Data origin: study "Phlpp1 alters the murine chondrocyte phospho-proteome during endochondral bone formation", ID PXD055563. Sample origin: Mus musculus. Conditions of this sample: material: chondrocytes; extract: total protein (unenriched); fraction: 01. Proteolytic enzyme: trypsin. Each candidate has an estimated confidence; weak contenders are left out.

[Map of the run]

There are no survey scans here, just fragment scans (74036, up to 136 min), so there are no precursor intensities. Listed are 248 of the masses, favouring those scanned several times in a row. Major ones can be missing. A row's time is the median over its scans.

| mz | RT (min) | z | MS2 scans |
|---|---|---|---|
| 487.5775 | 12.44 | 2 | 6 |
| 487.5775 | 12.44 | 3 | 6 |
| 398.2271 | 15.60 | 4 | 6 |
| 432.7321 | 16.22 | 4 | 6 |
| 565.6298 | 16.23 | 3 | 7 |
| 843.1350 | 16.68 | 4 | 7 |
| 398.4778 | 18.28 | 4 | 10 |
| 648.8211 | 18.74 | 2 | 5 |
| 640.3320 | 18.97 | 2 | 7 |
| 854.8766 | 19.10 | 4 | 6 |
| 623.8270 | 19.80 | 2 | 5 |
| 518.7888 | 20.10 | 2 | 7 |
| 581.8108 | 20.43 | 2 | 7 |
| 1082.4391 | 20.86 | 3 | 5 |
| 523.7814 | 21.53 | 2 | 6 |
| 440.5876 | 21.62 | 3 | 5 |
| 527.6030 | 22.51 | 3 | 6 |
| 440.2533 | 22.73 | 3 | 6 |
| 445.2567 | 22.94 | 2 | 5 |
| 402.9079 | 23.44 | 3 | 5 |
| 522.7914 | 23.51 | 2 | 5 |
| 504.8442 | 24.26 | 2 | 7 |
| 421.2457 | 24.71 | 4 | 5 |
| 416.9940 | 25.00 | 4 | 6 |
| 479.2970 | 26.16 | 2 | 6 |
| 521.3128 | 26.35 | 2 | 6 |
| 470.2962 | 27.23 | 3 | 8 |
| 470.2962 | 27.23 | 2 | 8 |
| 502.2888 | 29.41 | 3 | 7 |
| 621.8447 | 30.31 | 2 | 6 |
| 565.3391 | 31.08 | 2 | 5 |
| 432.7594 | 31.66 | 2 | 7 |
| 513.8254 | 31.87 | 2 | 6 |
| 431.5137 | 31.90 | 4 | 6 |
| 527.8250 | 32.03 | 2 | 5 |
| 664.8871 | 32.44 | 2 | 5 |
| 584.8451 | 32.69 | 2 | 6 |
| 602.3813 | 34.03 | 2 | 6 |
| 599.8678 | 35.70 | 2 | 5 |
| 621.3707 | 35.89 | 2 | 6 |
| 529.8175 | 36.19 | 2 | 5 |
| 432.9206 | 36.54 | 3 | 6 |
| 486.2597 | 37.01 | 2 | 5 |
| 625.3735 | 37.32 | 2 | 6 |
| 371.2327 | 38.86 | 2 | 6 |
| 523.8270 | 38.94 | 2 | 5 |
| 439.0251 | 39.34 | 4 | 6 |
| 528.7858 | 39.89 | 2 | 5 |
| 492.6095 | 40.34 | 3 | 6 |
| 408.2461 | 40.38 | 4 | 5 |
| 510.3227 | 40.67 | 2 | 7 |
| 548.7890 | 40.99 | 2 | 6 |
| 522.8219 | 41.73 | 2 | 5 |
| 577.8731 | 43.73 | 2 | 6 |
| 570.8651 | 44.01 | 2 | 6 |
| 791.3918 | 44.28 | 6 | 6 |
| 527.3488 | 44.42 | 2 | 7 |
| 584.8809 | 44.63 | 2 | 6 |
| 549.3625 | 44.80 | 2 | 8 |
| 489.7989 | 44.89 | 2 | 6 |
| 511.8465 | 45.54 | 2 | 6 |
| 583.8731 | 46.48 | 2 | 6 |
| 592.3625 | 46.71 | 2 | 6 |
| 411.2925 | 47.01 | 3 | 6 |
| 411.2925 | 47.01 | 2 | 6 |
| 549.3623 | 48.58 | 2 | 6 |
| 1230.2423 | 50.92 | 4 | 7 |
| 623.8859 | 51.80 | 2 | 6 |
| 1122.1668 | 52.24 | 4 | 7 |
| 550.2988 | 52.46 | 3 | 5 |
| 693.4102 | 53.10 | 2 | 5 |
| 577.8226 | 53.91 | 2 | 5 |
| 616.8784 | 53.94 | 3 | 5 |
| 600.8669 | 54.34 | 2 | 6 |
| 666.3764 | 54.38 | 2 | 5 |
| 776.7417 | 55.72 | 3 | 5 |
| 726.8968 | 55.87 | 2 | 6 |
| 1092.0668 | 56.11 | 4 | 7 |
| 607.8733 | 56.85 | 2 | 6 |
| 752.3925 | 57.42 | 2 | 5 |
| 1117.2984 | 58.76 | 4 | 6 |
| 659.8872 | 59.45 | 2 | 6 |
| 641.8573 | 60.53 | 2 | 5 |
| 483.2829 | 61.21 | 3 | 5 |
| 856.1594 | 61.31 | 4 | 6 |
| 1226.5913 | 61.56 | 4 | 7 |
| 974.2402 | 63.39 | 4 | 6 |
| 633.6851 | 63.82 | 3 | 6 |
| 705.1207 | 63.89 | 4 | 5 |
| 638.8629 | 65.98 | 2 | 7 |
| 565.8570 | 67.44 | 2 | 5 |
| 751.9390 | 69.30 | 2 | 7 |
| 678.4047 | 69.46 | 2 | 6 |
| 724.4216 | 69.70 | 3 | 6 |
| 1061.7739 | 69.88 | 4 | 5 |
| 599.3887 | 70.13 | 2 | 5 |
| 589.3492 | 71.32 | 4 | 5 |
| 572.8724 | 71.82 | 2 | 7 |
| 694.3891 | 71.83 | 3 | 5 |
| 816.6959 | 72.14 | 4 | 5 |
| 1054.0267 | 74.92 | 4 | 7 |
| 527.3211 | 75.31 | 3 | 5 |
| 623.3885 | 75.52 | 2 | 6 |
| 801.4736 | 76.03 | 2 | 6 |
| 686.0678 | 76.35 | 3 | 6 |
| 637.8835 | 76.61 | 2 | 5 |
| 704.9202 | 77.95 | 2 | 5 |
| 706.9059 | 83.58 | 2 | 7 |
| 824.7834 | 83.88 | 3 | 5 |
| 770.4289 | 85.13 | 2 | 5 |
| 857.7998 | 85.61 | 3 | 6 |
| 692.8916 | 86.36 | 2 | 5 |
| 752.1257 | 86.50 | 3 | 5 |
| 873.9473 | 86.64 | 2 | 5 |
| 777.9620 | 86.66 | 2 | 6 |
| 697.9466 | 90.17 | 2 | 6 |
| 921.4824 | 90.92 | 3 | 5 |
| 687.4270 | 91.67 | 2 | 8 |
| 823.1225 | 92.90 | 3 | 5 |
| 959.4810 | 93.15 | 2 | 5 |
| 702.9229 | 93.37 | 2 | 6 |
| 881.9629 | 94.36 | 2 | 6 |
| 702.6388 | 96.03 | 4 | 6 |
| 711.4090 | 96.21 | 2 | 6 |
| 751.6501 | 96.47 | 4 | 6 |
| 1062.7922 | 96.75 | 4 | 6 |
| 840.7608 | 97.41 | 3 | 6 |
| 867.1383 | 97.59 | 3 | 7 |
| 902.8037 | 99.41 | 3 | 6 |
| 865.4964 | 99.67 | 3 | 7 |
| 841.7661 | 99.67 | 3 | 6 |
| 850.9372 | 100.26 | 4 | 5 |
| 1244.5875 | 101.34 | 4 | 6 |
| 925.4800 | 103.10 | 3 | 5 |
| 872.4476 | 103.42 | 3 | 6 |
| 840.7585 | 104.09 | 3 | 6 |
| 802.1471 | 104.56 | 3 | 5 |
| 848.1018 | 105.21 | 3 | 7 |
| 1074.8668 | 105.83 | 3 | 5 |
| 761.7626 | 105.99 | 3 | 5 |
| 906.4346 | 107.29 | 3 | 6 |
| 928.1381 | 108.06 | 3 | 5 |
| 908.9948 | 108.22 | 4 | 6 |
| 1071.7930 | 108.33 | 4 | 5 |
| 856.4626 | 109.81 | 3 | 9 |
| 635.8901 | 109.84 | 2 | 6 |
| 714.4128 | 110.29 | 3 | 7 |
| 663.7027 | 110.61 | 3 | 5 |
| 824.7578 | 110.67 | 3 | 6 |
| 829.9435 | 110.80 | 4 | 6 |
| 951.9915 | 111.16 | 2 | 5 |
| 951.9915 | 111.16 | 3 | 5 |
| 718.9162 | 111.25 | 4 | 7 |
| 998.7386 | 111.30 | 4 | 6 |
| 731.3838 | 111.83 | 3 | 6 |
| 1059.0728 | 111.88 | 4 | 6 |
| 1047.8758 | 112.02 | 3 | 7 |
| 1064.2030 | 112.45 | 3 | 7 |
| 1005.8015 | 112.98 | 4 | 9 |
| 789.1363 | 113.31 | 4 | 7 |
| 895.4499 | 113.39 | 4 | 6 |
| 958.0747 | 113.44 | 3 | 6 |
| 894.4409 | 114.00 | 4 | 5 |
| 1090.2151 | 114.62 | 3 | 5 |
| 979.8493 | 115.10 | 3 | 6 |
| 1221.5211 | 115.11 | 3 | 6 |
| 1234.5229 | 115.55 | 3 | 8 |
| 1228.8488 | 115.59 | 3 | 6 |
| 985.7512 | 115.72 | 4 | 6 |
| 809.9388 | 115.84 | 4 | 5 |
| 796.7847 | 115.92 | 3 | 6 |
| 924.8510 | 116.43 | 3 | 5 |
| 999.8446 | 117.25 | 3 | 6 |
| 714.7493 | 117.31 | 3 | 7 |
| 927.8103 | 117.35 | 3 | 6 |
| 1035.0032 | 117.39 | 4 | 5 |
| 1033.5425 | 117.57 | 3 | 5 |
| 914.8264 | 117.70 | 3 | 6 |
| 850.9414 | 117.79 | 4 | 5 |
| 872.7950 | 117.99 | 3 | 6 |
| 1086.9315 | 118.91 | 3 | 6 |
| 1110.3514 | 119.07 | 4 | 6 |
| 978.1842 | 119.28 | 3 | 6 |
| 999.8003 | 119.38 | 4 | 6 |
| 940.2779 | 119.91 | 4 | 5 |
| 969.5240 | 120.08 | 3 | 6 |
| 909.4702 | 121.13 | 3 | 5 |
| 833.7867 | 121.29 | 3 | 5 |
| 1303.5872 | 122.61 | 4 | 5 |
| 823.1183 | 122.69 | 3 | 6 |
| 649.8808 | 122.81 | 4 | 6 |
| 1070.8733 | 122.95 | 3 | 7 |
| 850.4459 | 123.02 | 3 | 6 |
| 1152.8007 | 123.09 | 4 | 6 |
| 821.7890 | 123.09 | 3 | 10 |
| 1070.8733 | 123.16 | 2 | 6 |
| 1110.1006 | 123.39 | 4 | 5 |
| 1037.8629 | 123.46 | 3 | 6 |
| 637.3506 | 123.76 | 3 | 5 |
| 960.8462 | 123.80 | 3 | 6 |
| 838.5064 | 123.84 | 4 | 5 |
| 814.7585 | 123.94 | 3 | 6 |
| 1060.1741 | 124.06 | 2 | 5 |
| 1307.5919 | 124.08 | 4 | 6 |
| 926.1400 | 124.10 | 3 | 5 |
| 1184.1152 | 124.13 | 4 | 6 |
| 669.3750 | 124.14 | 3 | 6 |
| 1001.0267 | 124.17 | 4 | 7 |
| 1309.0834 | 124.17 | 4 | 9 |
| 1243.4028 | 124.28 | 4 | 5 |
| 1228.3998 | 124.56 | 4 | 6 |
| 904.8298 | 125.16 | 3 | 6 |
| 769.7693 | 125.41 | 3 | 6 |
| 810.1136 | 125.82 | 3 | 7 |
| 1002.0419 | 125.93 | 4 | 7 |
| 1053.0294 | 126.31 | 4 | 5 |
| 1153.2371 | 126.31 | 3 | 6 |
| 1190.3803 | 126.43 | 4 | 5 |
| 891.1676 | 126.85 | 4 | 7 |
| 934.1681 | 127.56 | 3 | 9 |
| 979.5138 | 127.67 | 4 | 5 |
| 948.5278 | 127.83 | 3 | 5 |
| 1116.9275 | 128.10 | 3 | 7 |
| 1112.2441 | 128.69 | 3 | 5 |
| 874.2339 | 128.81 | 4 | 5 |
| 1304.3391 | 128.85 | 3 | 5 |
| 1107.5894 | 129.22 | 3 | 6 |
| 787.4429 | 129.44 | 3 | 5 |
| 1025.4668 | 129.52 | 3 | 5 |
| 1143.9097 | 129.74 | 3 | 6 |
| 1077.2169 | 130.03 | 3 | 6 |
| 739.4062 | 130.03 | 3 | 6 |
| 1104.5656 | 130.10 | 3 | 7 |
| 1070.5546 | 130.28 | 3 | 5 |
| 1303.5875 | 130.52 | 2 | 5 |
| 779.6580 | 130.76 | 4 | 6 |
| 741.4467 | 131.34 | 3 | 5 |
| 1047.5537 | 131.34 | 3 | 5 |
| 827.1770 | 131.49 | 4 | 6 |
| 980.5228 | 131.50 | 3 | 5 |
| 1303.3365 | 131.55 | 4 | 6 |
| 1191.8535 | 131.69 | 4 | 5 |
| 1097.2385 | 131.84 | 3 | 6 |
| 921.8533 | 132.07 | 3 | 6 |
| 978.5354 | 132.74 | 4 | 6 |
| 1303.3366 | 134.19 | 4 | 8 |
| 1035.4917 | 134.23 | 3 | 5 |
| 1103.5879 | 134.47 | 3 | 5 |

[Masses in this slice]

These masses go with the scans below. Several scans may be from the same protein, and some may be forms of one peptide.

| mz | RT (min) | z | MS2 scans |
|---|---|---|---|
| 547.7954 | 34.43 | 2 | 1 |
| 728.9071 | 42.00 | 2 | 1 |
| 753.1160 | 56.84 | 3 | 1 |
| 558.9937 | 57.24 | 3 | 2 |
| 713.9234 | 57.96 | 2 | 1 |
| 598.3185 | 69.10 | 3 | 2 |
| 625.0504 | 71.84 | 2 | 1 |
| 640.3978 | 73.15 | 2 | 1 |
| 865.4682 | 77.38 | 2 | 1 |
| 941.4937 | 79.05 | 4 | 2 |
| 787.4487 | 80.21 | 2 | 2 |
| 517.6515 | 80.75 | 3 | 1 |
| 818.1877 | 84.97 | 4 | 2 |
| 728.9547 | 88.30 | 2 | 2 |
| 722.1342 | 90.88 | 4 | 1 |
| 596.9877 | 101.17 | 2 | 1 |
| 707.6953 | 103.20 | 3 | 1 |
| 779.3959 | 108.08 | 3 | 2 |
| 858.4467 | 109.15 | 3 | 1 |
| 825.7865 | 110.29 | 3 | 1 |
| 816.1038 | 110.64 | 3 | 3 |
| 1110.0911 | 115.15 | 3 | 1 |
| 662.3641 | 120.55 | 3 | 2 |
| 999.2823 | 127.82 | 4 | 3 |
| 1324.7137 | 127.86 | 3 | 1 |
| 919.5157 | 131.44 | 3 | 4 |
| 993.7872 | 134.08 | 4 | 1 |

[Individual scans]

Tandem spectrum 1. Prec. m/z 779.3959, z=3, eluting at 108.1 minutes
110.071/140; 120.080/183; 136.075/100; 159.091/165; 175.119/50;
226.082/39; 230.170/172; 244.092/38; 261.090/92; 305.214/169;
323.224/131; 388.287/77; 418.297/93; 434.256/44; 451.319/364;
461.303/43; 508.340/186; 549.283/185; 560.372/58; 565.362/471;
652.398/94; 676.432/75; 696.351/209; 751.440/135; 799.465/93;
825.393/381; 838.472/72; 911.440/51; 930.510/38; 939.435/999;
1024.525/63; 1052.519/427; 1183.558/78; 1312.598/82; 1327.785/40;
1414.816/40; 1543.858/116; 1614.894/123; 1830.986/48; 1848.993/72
Suggested sequence: [TMTpro]-EDFENIMEVSSWGGK[TMTpro], almost certain
From: Replication factor C subunit 1 (Rfc1, P35601)
Fragment annotation: imm F at 120.080, imm W at 159.091, EN-18 internal at 226.082, EN internal at 244.092, ME internal at 261.090, cleaved tag at 305.214, b1 at 434.256, y1 at 451.319, y2 at 508.340, b2 at 549.283, y3 at 565.362, b3 at 696.351, y4 at 751.440, b4 at 825.393, y5 at 838.472, a5 at 911.440, b5 at 939.435, a6 at 1024.525, b6 at 1052.519, b7 at 1183.558, b8 at 1312.598

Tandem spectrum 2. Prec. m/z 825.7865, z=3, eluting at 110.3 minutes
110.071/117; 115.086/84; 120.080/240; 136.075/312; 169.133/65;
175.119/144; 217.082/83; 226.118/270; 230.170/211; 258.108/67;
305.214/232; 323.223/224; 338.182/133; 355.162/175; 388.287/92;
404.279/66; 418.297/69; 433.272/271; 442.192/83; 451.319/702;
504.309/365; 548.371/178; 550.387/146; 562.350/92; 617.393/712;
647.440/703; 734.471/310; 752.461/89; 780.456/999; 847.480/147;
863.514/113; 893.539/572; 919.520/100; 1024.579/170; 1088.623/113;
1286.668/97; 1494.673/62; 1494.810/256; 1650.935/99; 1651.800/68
Suggested sequence: [TMTpro]-QALYLMFDTPQESPVK[TMTpro], almost certain
From: Transforming acidic coiled-coil-containing protein 2 (Tacc2, Q9JJG0)
Fragment annotation: imm F at 120.080, imm Y at 136.075, DT internal at 217.082, PQ internal at 226.118, QE internal at 258.108, cleaved tag at 305.214, PQE internal at 355.162, b1 at 433.272, DTPQ internal at 442.192, y1 at 451.319, b2 at 504.309, y2 at 550.387, b3 at 617.393, y3 at 647.440, y4 at 734.471, a4 at 752.461, b4 at 780.456, y5 at 863.514, b5 at 893.539, b6 at 1024.579, y7 at 1088.623, b8 at 1286.668

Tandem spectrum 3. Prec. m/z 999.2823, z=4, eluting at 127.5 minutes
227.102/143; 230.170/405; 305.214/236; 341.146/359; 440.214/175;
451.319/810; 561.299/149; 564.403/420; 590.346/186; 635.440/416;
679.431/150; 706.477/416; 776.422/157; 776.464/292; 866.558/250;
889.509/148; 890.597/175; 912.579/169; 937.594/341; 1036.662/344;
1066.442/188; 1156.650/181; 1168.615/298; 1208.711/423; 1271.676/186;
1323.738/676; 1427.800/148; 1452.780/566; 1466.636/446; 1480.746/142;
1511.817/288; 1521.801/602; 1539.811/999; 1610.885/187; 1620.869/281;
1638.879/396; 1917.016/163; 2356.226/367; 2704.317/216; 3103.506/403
Suggested sequence: [TMTpro]-K[TMTpro]EAVGDDESVPENVLNFDDLTADALAALK[TMTpro] and a sodium ion in place of a proton (+21.982 Da), position not fixed by the fragments, highly likely
From: Serine--tRNA ligase, cytoplasmic (Sars1, P26638)
Fragment annotation: PE internal at 227.102, cleaved tag at 305.214, PEN internal at 341.146, VPEN internal at 440.214, y1 at 451.319, y2 at 564.403, y3 at 635.440, y4 at 706.477, b2 at 866.558, y6 at 890.597, b3 at 937.594, b4 at 1036.662, b6 at 1208.711, y21^2+ at 1271.676, b7 at 1323.738, y11 at 1427.800, b8 at 1452.780, a9 at 1511.817, b9-18 at 1521.801, b9 at 1539.811, a10 at 1610.885, b10-18 at 1620.869, b10 at 1638.879, y15 at 1917.016, y19 at 2356.226

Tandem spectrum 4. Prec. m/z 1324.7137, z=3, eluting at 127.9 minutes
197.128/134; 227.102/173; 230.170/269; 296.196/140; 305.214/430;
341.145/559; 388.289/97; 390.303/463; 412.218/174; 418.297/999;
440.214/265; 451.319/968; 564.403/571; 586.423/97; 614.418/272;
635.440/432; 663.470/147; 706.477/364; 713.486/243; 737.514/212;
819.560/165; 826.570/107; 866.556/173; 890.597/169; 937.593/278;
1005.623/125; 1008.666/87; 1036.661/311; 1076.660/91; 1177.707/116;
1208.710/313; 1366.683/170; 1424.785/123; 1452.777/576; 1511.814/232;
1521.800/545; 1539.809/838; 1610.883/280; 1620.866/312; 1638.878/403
Compared with scan 3, the neutral mass is about 21.98 Da lighter. The peaks in common include that scan's b8, b9, b10, y1, y2, y3, y4 and y6.
Suggested sequence: [TMTpro]-K[TMTpro]EAVGDDESVPENVLNFDDLTADALAALK[TMTpro], almost certain
From: Serine--tRNA ligase, cytoplasmic (Sars1, P26638)
Fragment annotation: VP internal at 197.128, PE internal at 227.102, cleaved tag at 305.214, PEN internal at 341.145, VPEN internal at 440.214, y1 at 451.319, y2 at 564.403, y3 at 635.440, y4 at 706.477, b1 at 737.514, y5 at 819.560, b2 at 866.556, y6 at 890.597, b3 at 937.593, y7 at 1005.623, a4 at 1008.666, b4 at 1036.661, y8 at 1076.660, y9 at 1177.707, b6 at 1208.710, a8 at 1424.785, b8 at 1452.777, a9 at 1511.814, b9-18 at 1521.800, b9 at 1539.809, a10 at 1610.883, b10-18 at 1620.866, b10 at 1638.878

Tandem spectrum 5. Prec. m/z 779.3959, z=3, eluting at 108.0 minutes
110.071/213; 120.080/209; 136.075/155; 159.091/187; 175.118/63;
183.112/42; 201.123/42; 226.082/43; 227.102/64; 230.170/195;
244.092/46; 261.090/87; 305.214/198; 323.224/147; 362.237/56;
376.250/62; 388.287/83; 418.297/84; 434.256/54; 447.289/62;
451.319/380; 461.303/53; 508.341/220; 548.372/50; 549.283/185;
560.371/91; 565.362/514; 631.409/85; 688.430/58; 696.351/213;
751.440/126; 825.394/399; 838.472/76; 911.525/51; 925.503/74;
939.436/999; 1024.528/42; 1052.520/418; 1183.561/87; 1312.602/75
The same precursor as scan 1 and at about the same time. The peaks in common include that scan's b6, b7, b8, y1, y2, y3, y4 and y5.
Suggested sequence: [TMTpro]-EDFENIMEVSSWGGK[TMTpro], almost certain
From: Replication factor C subunit 1 (Rfc1, P35601)
Fragment annotation: imm F at 120.080, imm W at 159.091, EN-18 internal at 226.082, EN internal at 244.092, ME internal at 261.090, cleaved tag at 305.214, b1 at 434.256, y1 at 451.319, y2 at 508.341, b2 at 549.283, y3 at 565.362, b3 at 696.351, y4 at 751.440, b4 at 825.394, y5 at 838.472, y6 at 925.503, b5 at 939.436, a6 at 1024.528, b6 at 1052.520, b7 at 1183.561, b8 at 1312.602

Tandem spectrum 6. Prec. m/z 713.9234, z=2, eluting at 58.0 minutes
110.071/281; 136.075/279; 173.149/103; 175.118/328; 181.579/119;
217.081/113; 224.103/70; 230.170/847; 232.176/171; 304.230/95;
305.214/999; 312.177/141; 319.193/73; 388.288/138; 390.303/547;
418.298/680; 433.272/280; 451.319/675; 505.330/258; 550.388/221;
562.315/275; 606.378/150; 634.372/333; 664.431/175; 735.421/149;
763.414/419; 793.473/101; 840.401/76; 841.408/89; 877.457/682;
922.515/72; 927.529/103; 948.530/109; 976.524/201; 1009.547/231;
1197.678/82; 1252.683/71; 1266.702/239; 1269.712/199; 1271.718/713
Suggested sequence: [TMTpro]-LSEENVK[TMTpro], almost certain
From: Transport and Golgi organization protein 1 homolog (Mia3, Q8BI84)
Fragment annotation: SE internal at 217.081, cleaved tag at 305.214, a1 at 390.303, b1 at 418.298, y1 at 451.319, b2 at 505.330, y2 at 550.388, a3 at 606.378, b3 at 634.372, y3 at 664.431, a4 at 735.421, b4 at 763.414, y4 at 793.473, b5 at 877.457, y5 at 922.515, a6 at 948.530, b6 at 976.524, y6 at 1009.547

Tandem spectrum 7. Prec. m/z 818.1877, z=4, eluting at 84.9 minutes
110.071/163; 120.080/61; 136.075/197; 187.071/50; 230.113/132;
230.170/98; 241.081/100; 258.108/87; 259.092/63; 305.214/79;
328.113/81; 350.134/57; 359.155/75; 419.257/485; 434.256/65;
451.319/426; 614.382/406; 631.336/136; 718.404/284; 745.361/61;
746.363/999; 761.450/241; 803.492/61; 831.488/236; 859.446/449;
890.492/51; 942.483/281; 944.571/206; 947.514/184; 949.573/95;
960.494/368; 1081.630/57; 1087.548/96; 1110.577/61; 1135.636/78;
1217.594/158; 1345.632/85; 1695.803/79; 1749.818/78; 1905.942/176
Suggested sequence: [TMTpro]-EIGNLLHPSVPISNDEDADNK[TMTpro]VER, highly likely
From: Serine--tRNA ligase, cytoplasmic (Sars1, P26638)
Fragment annotation: imm H at 110.071, cleaved tag at 305.214, b1 at 434.256, b4 at 718.404, DNK[TMTpro]V internal at 761.450, a5 at 803.492, b5 at 831.488, b6 at 944.571, y5 at 949.573, b7 at 1081.630, y7 at 1135.636, y12 at 1695.803, y14 at 1905.942

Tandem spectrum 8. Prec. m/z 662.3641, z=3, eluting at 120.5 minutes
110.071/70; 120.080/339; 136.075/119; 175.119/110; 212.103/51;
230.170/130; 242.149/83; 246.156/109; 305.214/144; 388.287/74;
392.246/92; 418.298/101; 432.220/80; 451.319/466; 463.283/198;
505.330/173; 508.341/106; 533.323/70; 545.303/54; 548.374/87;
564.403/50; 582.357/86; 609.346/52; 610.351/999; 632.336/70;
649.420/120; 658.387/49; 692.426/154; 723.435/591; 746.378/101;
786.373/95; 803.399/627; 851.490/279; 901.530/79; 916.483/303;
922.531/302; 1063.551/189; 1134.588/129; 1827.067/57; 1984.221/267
Suggested sequence: [TMTpro]-SAFLQAFLGNSLGEAR, almost certain
From: Mitochondrial Rho GTPase 2 (Rhot2, Q8JZN7)
Fragment annotation: imm F at 120.080, y1 at 175.119, LQ internal at 242.149, y2 at 246.156, cleaved tag at 305.214, b1 at 392.246, y4 at 432.220, b2 at 463.283, y5 at 545.303, a3 at 582.357, b3 at 610.351, y6 at 632.336, b4 at 723.435, y7 at 746.378, y8-17 at 786.373, y8 at 803.399, b5 at 851.490, y9 at 916.483, b6 at 922.531, y10 at 1063.551, y11 at 1134.588

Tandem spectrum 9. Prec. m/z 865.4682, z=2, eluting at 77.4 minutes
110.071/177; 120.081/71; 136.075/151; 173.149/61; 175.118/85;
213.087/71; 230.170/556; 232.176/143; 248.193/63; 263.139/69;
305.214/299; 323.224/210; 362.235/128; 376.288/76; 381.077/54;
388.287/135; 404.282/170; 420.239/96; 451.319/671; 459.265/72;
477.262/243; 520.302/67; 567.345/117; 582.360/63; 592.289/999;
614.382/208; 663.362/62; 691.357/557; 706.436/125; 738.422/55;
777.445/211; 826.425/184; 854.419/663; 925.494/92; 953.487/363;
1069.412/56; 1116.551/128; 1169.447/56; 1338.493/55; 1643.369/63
Suggested sequence: [TMTpro]-GDDVYVYYK[TMTpro], almost certain
From: Transport and Golgi organization protein 1 homolog (Mia3, Q8BI84)
Fragment annotation: imm Y at 136.075, VY internal at 263.139, cleaved tag at 305.214, b1 at 362.235, y1 at 451.319, b2 at 477.262, b3 at 592.289, y2 at 614.382, a4 at 663.362, b4 at 691.357, y3 at 777.445, a5 at 826.425, b5 at 854.419, a6 at 925.494, b6 at 953.487, b7 at 1116.551

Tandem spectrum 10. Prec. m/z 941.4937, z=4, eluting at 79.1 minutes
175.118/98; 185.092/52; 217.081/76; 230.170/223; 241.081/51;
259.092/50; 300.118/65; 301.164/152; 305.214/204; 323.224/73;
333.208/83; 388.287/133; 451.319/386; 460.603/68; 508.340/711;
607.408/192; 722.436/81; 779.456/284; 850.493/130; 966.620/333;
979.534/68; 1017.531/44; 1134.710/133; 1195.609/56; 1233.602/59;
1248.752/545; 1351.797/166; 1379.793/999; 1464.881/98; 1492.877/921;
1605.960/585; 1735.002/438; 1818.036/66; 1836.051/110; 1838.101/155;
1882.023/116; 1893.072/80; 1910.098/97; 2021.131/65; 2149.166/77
Suggested sequence: [TMTpro]-TK[TMTpro]QPANMILETGQESETTSEEAGDVGK[TMTpro], almost certain
From: Transport and Golgi organization protein 1 homolog (Mia3, Q8BI84)
Fragment annotation: ES internal at 217.081, EE-18 internal at 241.081, EE internal at 259.092, cleaved tag at 305.214, y1 at 451.319, y2 at 508.340, y3 at 607.408, y4 at 722.436, y5 at 779.456, y6 at 850.493, b3 at 966.620, y7 at 979.534, b5 at 1134.710, y9 at 1195.609, b6 at 1248.752, a7 at 1351.797, b7 at 1379.793, a8 at 1464.881, b8 at 1492.877, b9 at 1605.960, b10 at 1735.002, b11-18 at 1818.036, b11 at 1836.051, b12 at 1893.072, b13 at 2021.131

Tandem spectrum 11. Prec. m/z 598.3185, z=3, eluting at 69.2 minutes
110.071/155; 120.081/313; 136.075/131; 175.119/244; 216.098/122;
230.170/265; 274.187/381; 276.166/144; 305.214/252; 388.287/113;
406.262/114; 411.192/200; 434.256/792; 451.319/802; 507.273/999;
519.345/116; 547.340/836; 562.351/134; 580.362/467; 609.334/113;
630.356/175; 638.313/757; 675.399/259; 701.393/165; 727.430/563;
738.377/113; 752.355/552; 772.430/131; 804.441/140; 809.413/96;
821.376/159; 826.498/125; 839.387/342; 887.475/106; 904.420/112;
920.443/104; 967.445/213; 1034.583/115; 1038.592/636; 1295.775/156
Suggested sequence: [TMTpro]-SDMNSQVFEK[TMTpro], almost certain
From: Transport and Golgi organization protein 1 homolog (Mia3, Q8BI84)
Fragment annotation: imm F at 120.081, SQ internal at 216.098, cleaved tag at 305.214, y1 at 451.319, b2 at 507.273, y2-18 at 562.351, y2 at 580.362, b3 at 638.313, y3 at 727.430, b4 at 752.355, b5-18 at 821.376, y4 at 826.498, b5 at 839.387, b6 at 967.445

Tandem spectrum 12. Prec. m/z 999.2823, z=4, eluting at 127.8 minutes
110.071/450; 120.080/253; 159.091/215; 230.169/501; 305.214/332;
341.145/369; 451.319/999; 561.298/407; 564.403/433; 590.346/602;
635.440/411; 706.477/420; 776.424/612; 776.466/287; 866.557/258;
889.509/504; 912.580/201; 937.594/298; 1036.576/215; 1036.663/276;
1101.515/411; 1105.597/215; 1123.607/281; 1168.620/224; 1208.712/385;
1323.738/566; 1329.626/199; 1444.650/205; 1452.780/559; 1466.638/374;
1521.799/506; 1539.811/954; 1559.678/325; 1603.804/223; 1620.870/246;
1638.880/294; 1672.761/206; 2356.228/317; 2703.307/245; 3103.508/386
Suggested sequence: [TMTpro]-K[TMTpro]EAVGDDESVPENVLNFDDLTADALAALK[TMTpro] + a sodium ion in place of a proton (+21.982 Da) (site open), about even
From: Serine--tRNA ligase, cytoplasmic (Sars1, P26638), if the peptide is right
Fragment annotation: imm F at 120.080, cleaved tag at 305.214, PEN internal at 341.145, y1 at 451.319, y2 at 564.403, y3 at 635.440, y4 at 706.477, b2 at 866.557, b3 at 937.594, b4 at 1036.663, b6 at 1208.712, b7 at 1323.738, b8 at 1452.780, b9-18 at 1521.799, b9 at 1539.811, b10-18 at 1620.870, b10 at 1638.880, y19 at 2356.228

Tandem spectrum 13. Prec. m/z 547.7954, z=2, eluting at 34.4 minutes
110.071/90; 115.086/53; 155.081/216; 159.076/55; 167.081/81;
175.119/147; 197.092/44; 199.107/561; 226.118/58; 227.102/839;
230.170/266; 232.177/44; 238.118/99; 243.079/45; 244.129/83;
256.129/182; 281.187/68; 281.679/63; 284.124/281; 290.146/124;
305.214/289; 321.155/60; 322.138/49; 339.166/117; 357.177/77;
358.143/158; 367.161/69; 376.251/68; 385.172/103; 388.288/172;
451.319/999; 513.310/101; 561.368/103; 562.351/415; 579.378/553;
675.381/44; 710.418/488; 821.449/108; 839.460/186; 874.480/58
Suggested sequence: TGPEMQK[TMTpro], almost certain
From: Multiple inositol polyphosphate phosphatase 1 (Minpp1, Q9Z2L6)
Fragment annotation: GP internal at 155.081, b2 at 159.076, PE-28 internal at 199.107, PE internal at 227.102, b3-18 at 238.118, b3 at 256.129, GPE internal at 284.124, cleaved tag at 305.214, a4 at 357.177, PEM internal at 358.143, b4-18 at 367.161, b4 at 385.172, y1 at 451.319, y2-18 at 561.368, y2-17 at 562.351, y2 at 579.378, y3 at 710.418, y4-18 at 821.449, y4 at 839.460

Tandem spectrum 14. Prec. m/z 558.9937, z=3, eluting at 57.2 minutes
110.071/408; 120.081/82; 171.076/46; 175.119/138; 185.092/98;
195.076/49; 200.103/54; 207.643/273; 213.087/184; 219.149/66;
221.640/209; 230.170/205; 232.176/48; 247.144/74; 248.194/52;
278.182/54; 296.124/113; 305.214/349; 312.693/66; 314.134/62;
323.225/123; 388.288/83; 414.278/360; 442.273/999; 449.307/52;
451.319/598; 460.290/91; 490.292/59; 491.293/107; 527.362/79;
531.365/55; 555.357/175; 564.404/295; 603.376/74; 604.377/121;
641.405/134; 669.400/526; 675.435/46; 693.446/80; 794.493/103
Suggested sequence: [TMTpro]-HLNPDTELK[TMTpro], almost certain
From: Ribosome quality control complex subunit TCF25 (Tcf25, Q8R3L2)
Fragment annotation: imm H at 110.071, PD-28 internal at 185.092, PD internal at 213.087, b1^2+ at 221.640, b2^2+ at 278.182, PDT-18 internal at 296.124, cleaved tag at 305.214, PDT internal at 314.134, a1 at 414.278, b1 at 442.273, y1 at 451.319, a2 at 527.362, b2 at 555.357, y2 at 564.404, a3 at 641.405, b3 at 669.400, y3-18 at 675.435, y3 at 693.446, y4 at 794.493

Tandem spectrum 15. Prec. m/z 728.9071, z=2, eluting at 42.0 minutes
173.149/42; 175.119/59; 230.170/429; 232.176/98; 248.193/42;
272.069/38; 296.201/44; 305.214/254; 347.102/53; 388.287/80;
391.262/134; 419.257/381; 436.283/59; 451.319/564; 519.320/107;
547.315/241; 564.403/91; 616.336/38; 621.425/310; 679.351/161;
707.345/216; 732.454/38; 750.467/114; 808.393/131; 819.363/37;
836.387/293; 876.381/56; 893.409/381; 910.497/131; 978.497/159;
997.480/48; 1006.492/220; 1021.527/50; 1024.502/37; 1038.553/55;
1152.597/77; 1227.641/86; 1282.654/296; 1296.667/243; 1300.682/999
Suggested sequence: [TMTpro]-NQC[Carbamidomethyl]EGIK[TMTpro], almost certain
From: Exportin-1 (Xpo1, Q6P5F9)
Fragment annotation: cleaved tag at 305.214, C[Carbamidomethyl]EG internal at 347.102, a1 at 391.262, b1 at 419.257, y1 at 451.319, a2 at 519.320, b2 at 547.315, y2 at 564.403, y3 at 621.425, a3 at 679.351, b3 at 707.345, y4-18 at 732.454, y4 at 750.467, a4 at 808.393, b4-17 at 819.363, b4 at 836.387, b5-17 at 876.381, b5 at 893.409, y5 at 910.497, a6 at 978.497, b6 at 1006.492, y6-17 at 1021.527, y6 at 1038.553

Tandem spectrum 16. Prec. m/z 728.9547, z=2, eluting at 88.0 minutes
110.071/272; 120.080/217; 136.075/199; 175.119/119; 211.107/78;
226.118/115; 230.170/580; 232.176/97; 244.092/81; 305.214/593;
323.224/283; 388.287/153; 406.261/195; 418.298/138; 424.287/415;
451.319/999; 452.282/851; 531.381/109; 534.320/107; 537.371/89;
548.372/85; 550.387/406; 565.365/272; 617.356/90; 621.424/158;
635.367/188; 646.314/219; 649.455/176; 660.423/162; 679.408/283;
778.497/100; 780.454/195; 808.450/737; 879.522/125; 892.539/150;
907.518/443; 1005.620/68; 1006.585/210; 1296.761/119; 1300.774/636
Suggested sequence: [TMTpro]-FINEVVK[TMTpro], almost certain
From: 4-trimethylaminobutyraldehyde dehydrogenase (Aldh9a1, Q9JLJ2)
Fragment annotation: imm F at 120.080, NE internal at 244.092, cleaved tag at 305.214, a1 at 424.287, y1 at 451.319, b1 at 452.282, a2 at 537.371, y2 at 550.387, b2 at 565.365, y3 at 649.455, b3 at 679.408, y4 at 778.497, a4 at 780.454, b4 at 808.450, a5 at 879.522, y5 at 892.539, b5 at 907.518, y6 at 1005.620, b6 at 1006.585

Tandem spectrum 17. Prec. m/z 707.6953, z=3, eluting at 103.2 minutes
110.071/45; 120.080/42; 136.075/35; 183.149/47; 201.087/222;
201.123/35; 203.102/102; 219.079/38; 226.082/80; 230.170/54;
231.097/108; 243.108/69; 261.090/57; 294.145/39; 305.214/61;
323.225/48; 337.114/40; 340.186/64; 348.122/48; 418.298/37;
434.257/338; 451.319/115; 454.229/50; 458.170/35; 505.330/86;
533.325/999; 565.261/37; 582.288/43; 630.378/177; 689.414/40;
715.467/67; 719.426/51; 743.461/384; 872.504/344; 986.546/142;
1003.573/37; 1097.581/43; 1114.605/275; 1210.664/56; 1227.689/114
Suggested sequence: [TMTpro]-EVPLENQLQSMEVTEA, almost certain
From: Serine--tRNA ligase, cytoplasmic (Sars1, P26638)
Fragment annotation: y2-18 at 201.087, VT internal at 201.123, TE-28 internal at 203.102, SM internal at 219.079, TE internal at 231.097, NQ internal at 243.108, ME internal at 261.090, cleaved tag at 305.214, PLE internal at 340.186, SME internal at 348.122, b1 at 434.257, PLEN internal at 454.229, a2 at 505.330, b2 at 533.325, PLENQ internal at 582.288, b3 at 630.378, a4 at 715.467, b4 at 743.461, b5 at 872.504, b6 at 986.546, b7-17 at 1097.581, b7 at 1114.605, b8-17 at 1210.664, b8 at 1227.689

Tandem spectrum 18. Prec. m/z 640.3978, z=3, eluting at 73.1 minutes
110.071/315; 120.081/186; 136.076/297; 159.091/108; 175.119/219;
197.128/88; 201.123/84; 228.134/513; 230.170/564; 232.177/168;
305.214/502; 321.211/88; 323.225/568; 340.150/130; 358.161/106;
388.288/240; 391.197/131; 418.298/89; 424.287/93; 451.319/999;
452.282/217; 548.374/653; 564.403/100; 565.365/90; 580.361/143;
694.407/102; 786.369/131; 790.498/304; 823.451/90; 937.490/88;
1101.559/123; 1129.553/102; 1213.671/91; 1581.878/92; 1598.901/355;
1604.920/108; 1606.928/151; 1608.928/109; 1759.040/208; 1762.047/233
Suggested sequence: [TMTpro]-FLEENK[TMTpro]VK[TMTpro], almost certain
From: Arfaptin-1 (Arfip1, G5E8V9)
Fragment annotation: imm F at 120.081, cleaved tag at 305.214, a1 at 424.287, y1 at 451.319, b1 at 452.282, b2 at 565.365, b3 at 694.407, b4 at 823.451, b5 at 937.490

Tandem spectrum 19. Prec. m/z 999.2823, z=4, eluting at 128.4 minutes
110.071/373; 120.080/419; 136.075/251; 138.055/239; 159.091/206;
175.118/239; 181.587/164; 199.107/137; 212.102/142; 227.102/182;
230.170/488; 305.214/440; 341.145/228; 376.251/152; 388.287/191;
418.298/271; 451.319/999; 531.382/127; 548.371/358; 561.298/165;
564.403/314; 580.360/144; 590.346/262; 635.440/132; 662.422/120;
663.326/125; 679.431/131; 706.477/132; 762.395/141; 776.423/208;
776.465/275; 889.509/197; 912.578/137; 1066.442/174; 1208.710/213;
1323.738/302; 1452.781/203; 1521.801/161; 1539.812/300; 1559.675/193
Suggested sequence: [TMTpro]-K[TMTpro]EAVGDDESVPENVLNFDDLTADALAALK[TMTpro] plus a sodium ion in place of a proton (+21.982 Da), site not determined, about even
From: Serine--tRNA ligase, cytoplasmic (Sars1, P26638), if the peptide is right
Fragment annotation: imm F at 120.080, cleaved tag at 305.214, PEN internal at 341.145, y1 at 451.319, y2 at 564.403, y3 at 635.440, y4 at 706.477, b6 at 1208.710, b7 at 1323.738, b8 at 1452.781, b9-18 at 1521.801, b9 at 1539.812

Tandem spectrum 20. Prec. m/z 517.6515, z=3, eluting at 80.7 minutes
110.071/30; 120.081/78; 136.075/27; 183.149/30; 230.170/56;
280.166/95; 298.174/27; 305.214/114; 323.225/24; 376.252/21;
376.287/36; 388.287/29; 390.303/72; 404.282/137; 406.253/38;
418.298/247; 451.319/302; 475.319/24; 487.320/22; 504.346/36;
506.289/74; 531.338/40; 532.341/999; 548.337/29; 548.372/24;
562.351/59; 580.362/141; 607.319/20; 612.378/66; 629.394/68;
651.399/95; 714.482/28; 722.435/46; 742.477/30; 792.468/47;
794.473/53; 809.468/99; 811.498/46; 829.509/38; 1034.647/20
Suggested sequence: [TMTpro]-LNPLSAAEK[TMTpro], almost certain
From: Transport and Golgi organization protein 1 homolog (Mia3, Q8BI84)
Fragment annotation: PLS-18 internal at 280.166, PLS internal at 298.174, cleaved tag at 305.214, a1 at 390.303, b1 at 418.298, y1 at 451.319, a2 at 504.346, b2 at 532.341, y2-18 at 562.351, y2 at 580.362, b3 at 629.394, y3 at 651.399, a4 at 714.482, y4 at 722.435, b4 at 742.477, y5 at 809.468, b5-18 at 811.498, b5 at 829.509

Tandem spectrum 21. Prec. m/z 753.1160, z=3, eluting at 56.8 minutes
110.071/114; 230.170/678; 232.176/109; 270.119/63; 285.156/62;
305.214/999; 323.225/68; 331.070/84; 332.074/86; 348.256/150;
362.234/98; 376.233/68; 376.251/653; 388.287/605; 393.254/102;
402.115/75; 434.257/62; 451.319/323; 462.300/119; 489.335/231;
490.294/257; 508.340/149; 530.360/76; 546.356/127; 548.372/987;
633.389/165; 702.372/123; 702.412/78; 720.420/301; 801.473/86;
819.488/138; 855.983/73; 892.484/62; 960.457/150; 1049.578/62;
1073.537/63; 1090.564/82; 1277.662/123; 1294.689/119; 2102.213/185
Suggested sequence: [TMTpro]-ALGSSVTENNK[TMTpro]PK[TMTpro], almost certain
From: Transport and Golgi organization protein 1 homolog (Mia3, Q8BI84)
Fragment annotation: cleaved tag at 305.214, a1 at 348.256, b1 at 376.251, y1 at 451.319, b2 at 489.335, y2-18 at 530.360, b3 at 546.356, y2 at 548.372, b4 at 633.389, b5-18 at 702.412, b5 at 720.420, b6-18 at 801.473, b6 at 819.488, b8 at 1049.578, b10 at 1277.662

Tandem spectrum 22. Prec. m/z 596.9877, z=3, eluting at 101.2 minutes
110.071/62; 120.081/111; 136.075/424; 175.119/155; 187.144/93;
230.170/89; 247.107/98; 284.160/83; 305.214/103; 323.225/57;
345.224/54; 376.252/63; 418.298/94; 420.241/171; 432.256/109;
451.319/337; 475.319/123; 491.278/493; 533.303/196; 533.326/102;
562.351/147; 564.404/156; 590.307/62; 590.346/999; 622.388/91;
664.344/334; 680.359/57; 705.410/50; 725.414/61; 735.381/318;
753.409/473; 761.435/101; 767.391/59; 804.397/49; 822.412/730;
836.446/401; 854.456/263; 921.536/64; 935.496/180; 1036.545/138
Suggested sequence: [TMTpro]-DAVYTLSAMTSGIR, almost certain
From: TRIO and F-actin-binding protein (Triobp, Q99KW3)
Fragment annotation: imm Y at 136.075, y1 at 175.119, cleaved tag at 305.214, y3 at 345.224, b1 at 420.241, y4 at 432.256, b2 at 491.278, y5 at 533.303, a3 at 562.351, b3 at 590.346, y6 at 664.344, a4 at 725.414, y7 at 735.381, b4 at 753.409, y8-18 at 804.397, y8 at 822.412, b5-18 at 836.446, b5 at 854.456, y9 at 935.496, y10 at 1036.545

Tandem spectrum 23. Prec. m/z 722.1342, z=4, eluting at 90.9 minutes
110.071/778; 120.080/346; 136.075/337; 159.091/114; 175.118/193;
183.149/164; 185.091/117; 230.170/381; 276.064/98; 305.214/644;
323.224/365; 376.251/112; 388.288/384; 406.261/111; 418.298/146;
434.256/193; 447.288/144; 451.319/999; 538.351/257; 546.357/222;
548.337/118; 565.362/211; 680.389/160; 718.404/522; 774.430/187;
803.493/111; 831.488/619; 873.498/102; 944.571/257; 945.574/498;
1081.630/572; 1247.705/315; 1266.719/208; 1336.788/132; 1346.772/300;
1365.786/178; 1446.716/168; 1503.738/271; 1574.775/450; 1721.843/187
Against scan 7, this peptide measures about 384.21 Da lighter. Shared peaks include scan 7's b1, b4, b5, b6 and b7. Shifted by that mass: that scan's y5 to 565.362 (y2 here).
Suggested sequence: [TMTpro]-EIGNLLHPSVPISNDEDADNK[TMTpro], highly likely
From: Serine--tRNA ligase, cytoplasmic (Sars1, P26638)
Fragment annotation: imm H at 110.071, PS internal at 185.091, cleaved tag at 305.214, a1 at 406.261, b1 at 434.256, y1 at 451.319, y2-17 at 548.337, y2 at 565.362, y3 at 680.389, b4 at 718.404, a5 at 803.493, b5 at 831.488, b6 at 944.571, b7 at 1081.630, b9-18 at 1247.705, b10-18 at 1346.772

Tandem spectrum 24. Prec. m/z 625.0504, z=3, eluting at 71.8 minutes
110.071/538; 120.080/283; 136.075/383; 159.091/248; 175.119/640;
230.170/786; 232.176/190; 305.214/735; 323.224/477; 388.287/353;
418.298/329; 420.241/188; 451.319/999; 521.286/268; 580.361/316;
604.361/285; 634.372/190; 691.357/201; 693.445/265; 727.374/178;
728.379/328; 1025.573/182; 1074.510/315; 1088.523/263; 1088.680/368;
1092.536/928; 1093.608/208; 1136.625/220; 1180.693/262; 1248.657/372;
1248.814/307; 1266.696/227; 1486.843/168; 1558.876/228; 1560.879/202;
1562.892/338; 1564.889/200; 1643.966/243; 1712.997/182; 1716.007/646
Suggested sequence: [TMTpro]-K[TMTpro]WQELEK[TMTpro], almost certain
From: TRIO and F-actin-binding protein (Triobp, Q99KW3)
Fragment annotation: imm W at 159.091, cleaved tag at 305.214, y1 at 451.319, y2 at 580.361, y3 at 693.445, y6 at 1136.625, b4 at 1180.693

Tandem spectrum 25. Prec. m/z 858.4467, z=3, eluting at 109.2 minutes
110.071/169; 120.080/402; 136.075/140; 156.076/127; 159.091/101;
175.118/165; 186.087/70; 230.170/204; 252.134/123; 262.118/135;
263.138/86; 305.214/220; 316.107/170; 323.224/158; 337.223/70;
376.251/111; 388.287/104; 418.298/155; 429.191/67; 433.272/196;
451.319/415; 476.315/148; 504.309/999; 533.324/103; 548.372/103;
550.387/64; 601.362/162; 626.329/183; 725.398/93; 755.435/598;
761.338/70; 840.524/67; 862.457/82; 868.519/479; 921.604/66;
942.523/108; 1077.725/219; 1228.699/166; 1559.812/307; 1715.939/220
Suggested sequence: [TMTpro]-AGAPPGLFNVVQGGAATGQFLC[Carbamidomethyl]H, almost certain
From: 4-trimethylaminobutyraldehyde dehydrogenase (Aldh9a1, Q9JLJ2)
Fragment annotation: imm H at 110.071, imm F at 120.080, y1 at 156.076, QG internal at 186.087, PPG internal at 252.134, FN internal at 262.118, cleaved tag at 305.214, y2 at 316.107, b1 at 376.251, y3 at 429.191, b2 at 433.272, a3 at 476.315, b3 at 504.309, b4 at 601.362, PPGLFN internal at 626.329, b6 at 755.435, y6 at 761.338, a7 at 840.524, b7 at 868.519, b10 at 1228.699

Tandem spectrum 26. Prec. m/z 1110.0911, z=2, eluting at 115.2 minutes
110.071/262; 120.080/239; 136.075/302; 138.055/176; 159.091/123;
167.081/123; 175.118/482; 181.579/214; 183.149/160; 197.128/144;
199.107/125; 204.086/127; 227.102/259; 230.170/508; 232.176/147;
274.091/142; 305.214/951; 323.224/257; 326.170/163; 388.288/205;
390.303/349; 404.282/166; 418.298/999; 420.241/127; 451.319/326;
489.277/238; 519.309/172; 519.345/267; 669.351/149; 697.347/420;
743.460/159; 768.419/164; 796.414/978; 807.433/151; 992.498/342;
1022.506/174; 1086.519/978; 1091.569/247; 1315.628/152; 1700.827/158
Suggested sequence: [TMTpro]-LTPTSVLDYFGTESVQR as its M+2 isotope, more likely than not
From: Replication factor C subunit 1 (Rfc1, P35601), if the peptide is right
Fragment annotation: imm F at 120.080, imm Y at 136.075, y1 at 175.118, cleaved tag at 305.214, a1 at 390.303, b1 at 418.298, y4 at 489.277, b2 at 519.345, y9 at 1086.519

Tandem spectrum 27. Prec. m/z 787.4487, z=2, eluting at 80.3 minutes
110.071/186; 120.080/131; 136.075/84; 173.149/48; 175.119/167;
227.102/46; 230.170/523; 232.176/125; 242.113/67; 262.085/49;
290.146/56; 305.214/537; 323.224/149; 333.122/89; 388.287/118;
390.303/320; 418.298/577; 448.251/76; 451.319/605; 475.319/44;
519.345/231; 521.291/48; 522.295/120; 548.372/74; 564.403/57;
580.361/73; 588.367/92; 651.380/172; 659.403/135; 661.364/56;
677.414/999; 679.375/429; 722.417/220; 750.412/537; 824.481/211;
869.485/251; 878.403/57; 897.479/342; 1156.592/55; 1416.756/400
Suggested sequence: [TMTpro]-LTC[Carbamidomethyl]AFPEK[TMTpro], almost certain
From: Trophoblast glycoprotein (Tpbg, Q9Z0L0)
Fragment annotation: imm F at 120.080, PE internal at 227.102, TC[Carbamidomethyl] internal at 262.085, cleaved tag at 305.214, TC[Carbamidomethyl]A internal at 333.122, a1 at 390.303, b1 at 418.298, y1 at 451.319, b2 at 519.345, y2 at 580.361, a3 at 651.380, y3-18 at 659.403, b3-18 at 661.364, y3 at 677.414, b3 at 679.375, a4 at 722.417, b4 at 750.412, y4 at 824.481, a5 at 869.485, b5 at 897.479, y7 at 1156.592

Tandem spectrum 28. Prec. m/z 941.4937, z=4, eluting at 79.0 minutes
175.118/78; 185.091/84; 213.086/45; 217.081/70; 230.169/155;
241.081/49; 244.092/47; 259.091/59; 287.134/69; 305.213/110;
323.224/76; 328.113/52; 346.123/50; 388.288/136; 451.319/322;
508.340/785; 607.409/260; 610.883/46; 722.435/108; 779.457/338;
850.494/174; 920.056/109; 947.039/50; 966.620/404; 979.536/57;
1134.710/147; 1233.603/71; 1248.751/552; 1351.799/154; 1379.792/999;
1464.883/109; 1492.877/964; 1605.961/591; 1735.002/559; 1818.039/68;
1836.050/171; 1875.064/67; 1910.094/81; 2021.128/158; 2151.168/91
The same precursor as scan 10 and at about the same time. The peaks in common include that scan's b13, y1, y2, y3, y4, y5, y6 and y7.
Suggested sequence: [TMTpro]-TK[TMTpro]QPANMILETGQESETTSEEAGDVGK[TMTpro], almost certain
From: Transport and Golgi organization protein 1 homolog (Mia3, Q8BI84)
Fragment annotation: ES internal at 217.081, EE-18 internal at 241.081, AGD internal at 244.092, EE internal at 259.091, TGQ internal at 287.134, cleaved tag at 305.213, ESE-18 internal at 328.113, ESE internal at 346.123, y1 at 451.319, y2 at 508.340, y3 at 607.409, y4 at 722.435, y5 at 779.457, y6 at 850.494, b12^2+ at 947.039, b3 at 966.620, y7 at 979.536, b5 at 1134.710, b6 at 1248.751, a7 at 1351.799, b7 at 1379.792, a8 at 1464.883, b8 at 1492.877, b9 at 1605.961, b10 at 1735.002, b11-18 at 1818.039, b11 at 1836.050, b12-18 at 1875.064, b13 at 2021.128

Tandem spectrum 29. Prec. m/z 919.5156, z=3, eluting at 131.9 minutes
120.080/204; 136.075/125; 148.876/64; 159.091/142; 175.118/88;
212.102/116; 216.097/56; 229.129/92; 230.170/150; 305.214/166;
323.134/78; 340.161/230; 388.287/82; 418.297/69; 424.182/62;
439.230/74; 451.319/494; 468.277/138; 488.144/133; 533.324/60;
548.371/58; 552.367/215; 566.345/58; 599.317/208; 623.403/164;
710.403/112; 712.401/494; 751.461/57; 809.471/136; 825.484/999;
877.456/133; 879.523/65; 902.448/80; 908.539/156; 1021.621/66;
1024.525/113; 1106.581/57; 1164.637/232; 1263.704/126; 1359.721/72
Suggested sequence: [TMTpro]-YMLLPNQVWDSIIQQATK[TMTpro], almost certain
From: Exportin-1 (Xpo1, Q6P5F9)
Fragment annotation: imm Y at 136.075, imm W at 159.091, PN internal at 212.102, cleaved tag at 305.214, PNQ internal at 340.161, PNQV internal at 439.230, y1 at 451.319, b1 at 468.277, y2 at 552.367, b2 at 599.317, y3 at 623.403, b3 at 712.401, y4 at 751.461, b4 at 825.484, y5 at 879.523, b7 at 1164.637, b8 at 1263.704

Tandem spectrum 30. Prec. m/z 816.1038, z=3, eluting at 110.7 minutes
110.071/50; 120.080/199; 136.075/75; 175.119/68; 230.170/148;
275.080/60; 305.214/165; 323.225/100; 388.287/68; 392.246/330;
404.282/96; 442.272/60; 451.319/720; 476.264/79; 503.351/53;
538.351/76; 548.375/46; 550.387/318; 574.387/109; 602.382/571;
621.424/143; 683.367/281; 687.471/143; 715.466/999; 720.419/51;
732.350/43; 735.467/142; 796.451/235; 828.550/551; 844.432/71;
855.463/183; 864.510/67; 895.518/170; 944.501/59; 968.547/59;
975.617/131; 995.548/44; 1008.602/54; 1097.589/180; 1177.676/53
Suggested sequence: [TMTpro]-SPLIIFSDC[Carbamidomethyl]NMENAVK[TMTpro], almost certain
From: 4-trimethylaminobutyraldehyde dehydrogenase (Aldh9a1, Q9JLJ2)
Fragment annotation: imm F at 120.080, C[Carbamidomethyl]N internal at 275.080, cleaved tag at 305.214, b1 at 392.246, y1 at 451.319, y2 at 550.387, a3 at 574.387, b3 at 602.382, y3 at 621.424, a4 at 687.471, b4 at 715.466, y4 at 735.467, b5 at 828.550, y5 at 864.510, b6 at 975.617, y6 at 995.548, b8 at 1177.676

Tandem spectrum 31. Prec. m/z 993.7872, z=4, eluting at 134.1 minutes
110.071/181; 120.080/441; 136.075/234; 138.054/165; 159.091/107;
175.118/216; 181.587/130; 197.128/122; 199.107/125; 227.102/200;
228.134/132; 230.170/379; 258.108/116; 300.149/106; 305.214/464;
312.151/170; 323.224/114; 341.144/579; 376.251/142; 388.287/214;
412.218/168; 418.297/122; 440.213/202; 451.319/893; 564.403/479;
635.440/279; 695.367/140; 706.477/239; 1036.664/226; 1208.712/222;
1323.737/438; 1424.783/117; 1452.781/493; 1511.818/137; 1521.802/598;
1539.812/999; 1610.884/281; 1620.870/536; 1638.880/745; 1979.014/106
The same neutral mass as scan 4, at another charge, but 6 min later. The peaks in common include scan 4's b6, b8, b9, b10, y1, y2, y3 and y4.
Suggested sequence: [TMTpro]-K[TMTpro]EAVGDDESVPENVLNFDDLTADALAALK[TMTpro], highly likely
From: Serine--tRNA ligase, cytoplasmic (Sars1, P26638)
Fragment annotation: imm F at 120.080, VP internal at 197.128, PE-28 internal at 199.107, PE internal at 227.102, LN internal at 228.134, ADA internal at 258.108, cleaved tag at 305.214, PEN internal at 341.144, VPEN internal at 440.213, y1 at 451.319, y2 at 564.403, y3 at 635.440, y4 at 706.477, b4 at 1036.664, b6 at 1208.712, b7 at 1323.737, a8 at 1424.783, b8 at 1452.781, a9 at 1511.818, b9-18 at 1521.802, b9 at 1539.812, a10 at 1610.884, b10-18 at 1620.870, b10 at 1638.880, b13 at 1979.014

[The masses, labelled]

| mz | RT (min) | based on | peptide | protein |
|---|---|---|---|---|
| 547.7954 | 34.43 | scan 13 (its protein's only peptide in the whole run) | TGPEMQK[TMTpro] | Minpp1 (rests on one peptide) |
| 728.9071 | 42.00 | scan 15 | [TMTpro]-NQC[Carbamidomethyl]EGIK[TMTpro] | Xpo1 |
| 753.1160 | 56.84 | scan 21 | [TMTpro]-ALGSSVTENNK[TMTpro]PK[TMTpro] | Mia3 |
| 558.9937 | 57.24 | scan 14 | [TMTpro]-HLNPDTELK[TMTpro] | Tcf25 |
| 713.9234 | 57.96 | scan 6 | [TMTpro]-LSEENVK[TMTpro] | Mia3 |
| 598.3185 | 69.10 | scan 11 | [TMTpro]-SDMNSQVFEK[TMTpro] | Mia3 |
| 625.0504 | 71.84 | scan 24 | [TMTpro]-K[TMTpro]WQELEK[TMTpro] | Triobp |
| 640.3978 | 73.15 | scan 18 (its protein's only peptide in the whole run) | [TMTpro]-FLEENK[TMTpro]VK[TMTpro] | Arfip1 (rests on one peptide) |
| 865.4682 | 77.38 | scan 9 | [TMTpro]-GDDVYVYYK[TMTpro] | Mia3 |
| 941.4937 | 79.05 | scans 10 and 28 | [TMTpro]-TK[TMTpro]QPANMILETGQESETTSEEAGDVGK[TMTpro] | Mia3 |
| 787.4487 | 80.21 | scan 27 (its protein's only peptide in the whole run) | [TMTpro]-LTC[Carbamidomethyl]AFPEK[TMTpro] | Tpbg (rests on one peptide) |
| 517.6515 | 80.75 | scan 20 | [TMTpro]-LNPLSAAEK[TMTpro] | Mia3 |
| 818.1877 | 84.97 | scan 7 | [TMTpro]-EIGNLLHPSVPISNDEDADNK[TMTpro]VER | Sars1 |
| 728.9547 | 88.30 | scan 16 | [TMTpro]-FINEVVK[TMTpro] | Aldh9a1 |
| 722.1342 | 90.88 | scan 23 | [TMTpro]-EIGNLLHPSVPISNDEDADNK[TMTpro] | Sars1 |
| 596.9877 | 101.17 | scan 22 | [TMTpro]-DAVYTLSAMTSGIR | Triobp |
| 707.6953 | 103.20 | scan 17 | [TMTpro]-EVPLENQLQSMEVTEA | Sars1 |
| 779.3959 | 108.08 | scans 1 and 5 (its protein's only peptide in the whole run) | [TMTpro]-EDFENIMEVSSWGGK[TMTpro] | Rfc1 (rests on one peptide) |
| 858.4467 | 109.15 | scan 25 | [TMTpro]-AGAPPGLFNVVQGGAATGQFLC[Carbamidomethyl]H | Aldh9a1 |
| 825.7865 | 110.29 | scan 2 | [TMTpro]-QALYLMFDTPQESPVK[TMTpro] | Tacc2 |
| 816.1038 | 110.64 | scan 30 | [TMTpro]-SPLIIFSDC[Carbamidomethyl]NMENAVK[TMTpro] | Aldh9a1 |
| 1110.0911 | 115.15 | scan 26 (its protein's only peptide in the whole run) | [TMTpro]-LTPTSVLDYFGTESVQR as its M+2 isotope (uncertain) | Rfc1, if the peptide is right (rests on one peptide) |
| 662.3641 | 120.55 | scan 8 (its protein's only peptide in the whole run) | [TMTpro]-SAFLQAFLGNSLGEAR | Rhot2 (rests on one peptide) |
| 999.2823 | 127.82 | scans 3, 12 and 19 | [TMTpro]-K[TMTpro]EAVGDDESVPENVLNFDDLTADALAALK[TMTpro], carrying a sodium ion in place of a proton (+21.982 Da) at an undetermined site | Sars1 |
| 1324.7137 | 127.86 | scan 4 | [TMTpro]-K[TMTpro]EAVGDDESVPENVLNFDDLTADALAALK[TMTpro] | Sars1 |
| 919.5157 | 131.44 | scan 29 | [TMTpro]-YMLLPNQVWDSIIQQATK[TMTpro] | Xpo1 |
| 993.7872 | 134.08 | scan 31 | [TMTpro]-K[TMTpro]EAVGDDESVPENVLNFDDLTADALAALK[TMTpro] | Sars1 |

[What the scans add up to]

- Scans 3, 4, 7, 17, 23 and 31: 4 peptides of Serine--tRNA ligase, cytoplasmic (Sars1, P26638). These scans cover residues 71-99, 134-157 and 497-512 of its 512 residues. Scans 12 and 19 may belong here too.
- Scans 6, 9, 10, 11, 20, 21 and 28: 6 peptides of Transport and Golgi organization protein 1 homolog (Mia3, Q8BI84). These scans cover residues 69-77, 488-496, 546-558, 732-741, 754-780 and 1364-1370 of its 1930 residues.
- Scans 15 and 29: 2 peptides of Exportin-1 (Xpo1, Q6P5F9). These scans cover residues 97-103 and 657-674 of its 1071 residues.
- Scans 16, 25 and 30: 3 peptides of 4-trimethylaminobutyraldehyde dehydrogenase (Aldh9a1, Q9JLJ2). These scans cover residues 199-221, 259-274 and 304-310 of its 494 residues.
- Scans 22 and 24: 2 peptides of TRIO and F-actin-binding protein (Triobp, Q99KW3). These scans cover residues 1511-1524 and 1679-1685 of its 2014 residues.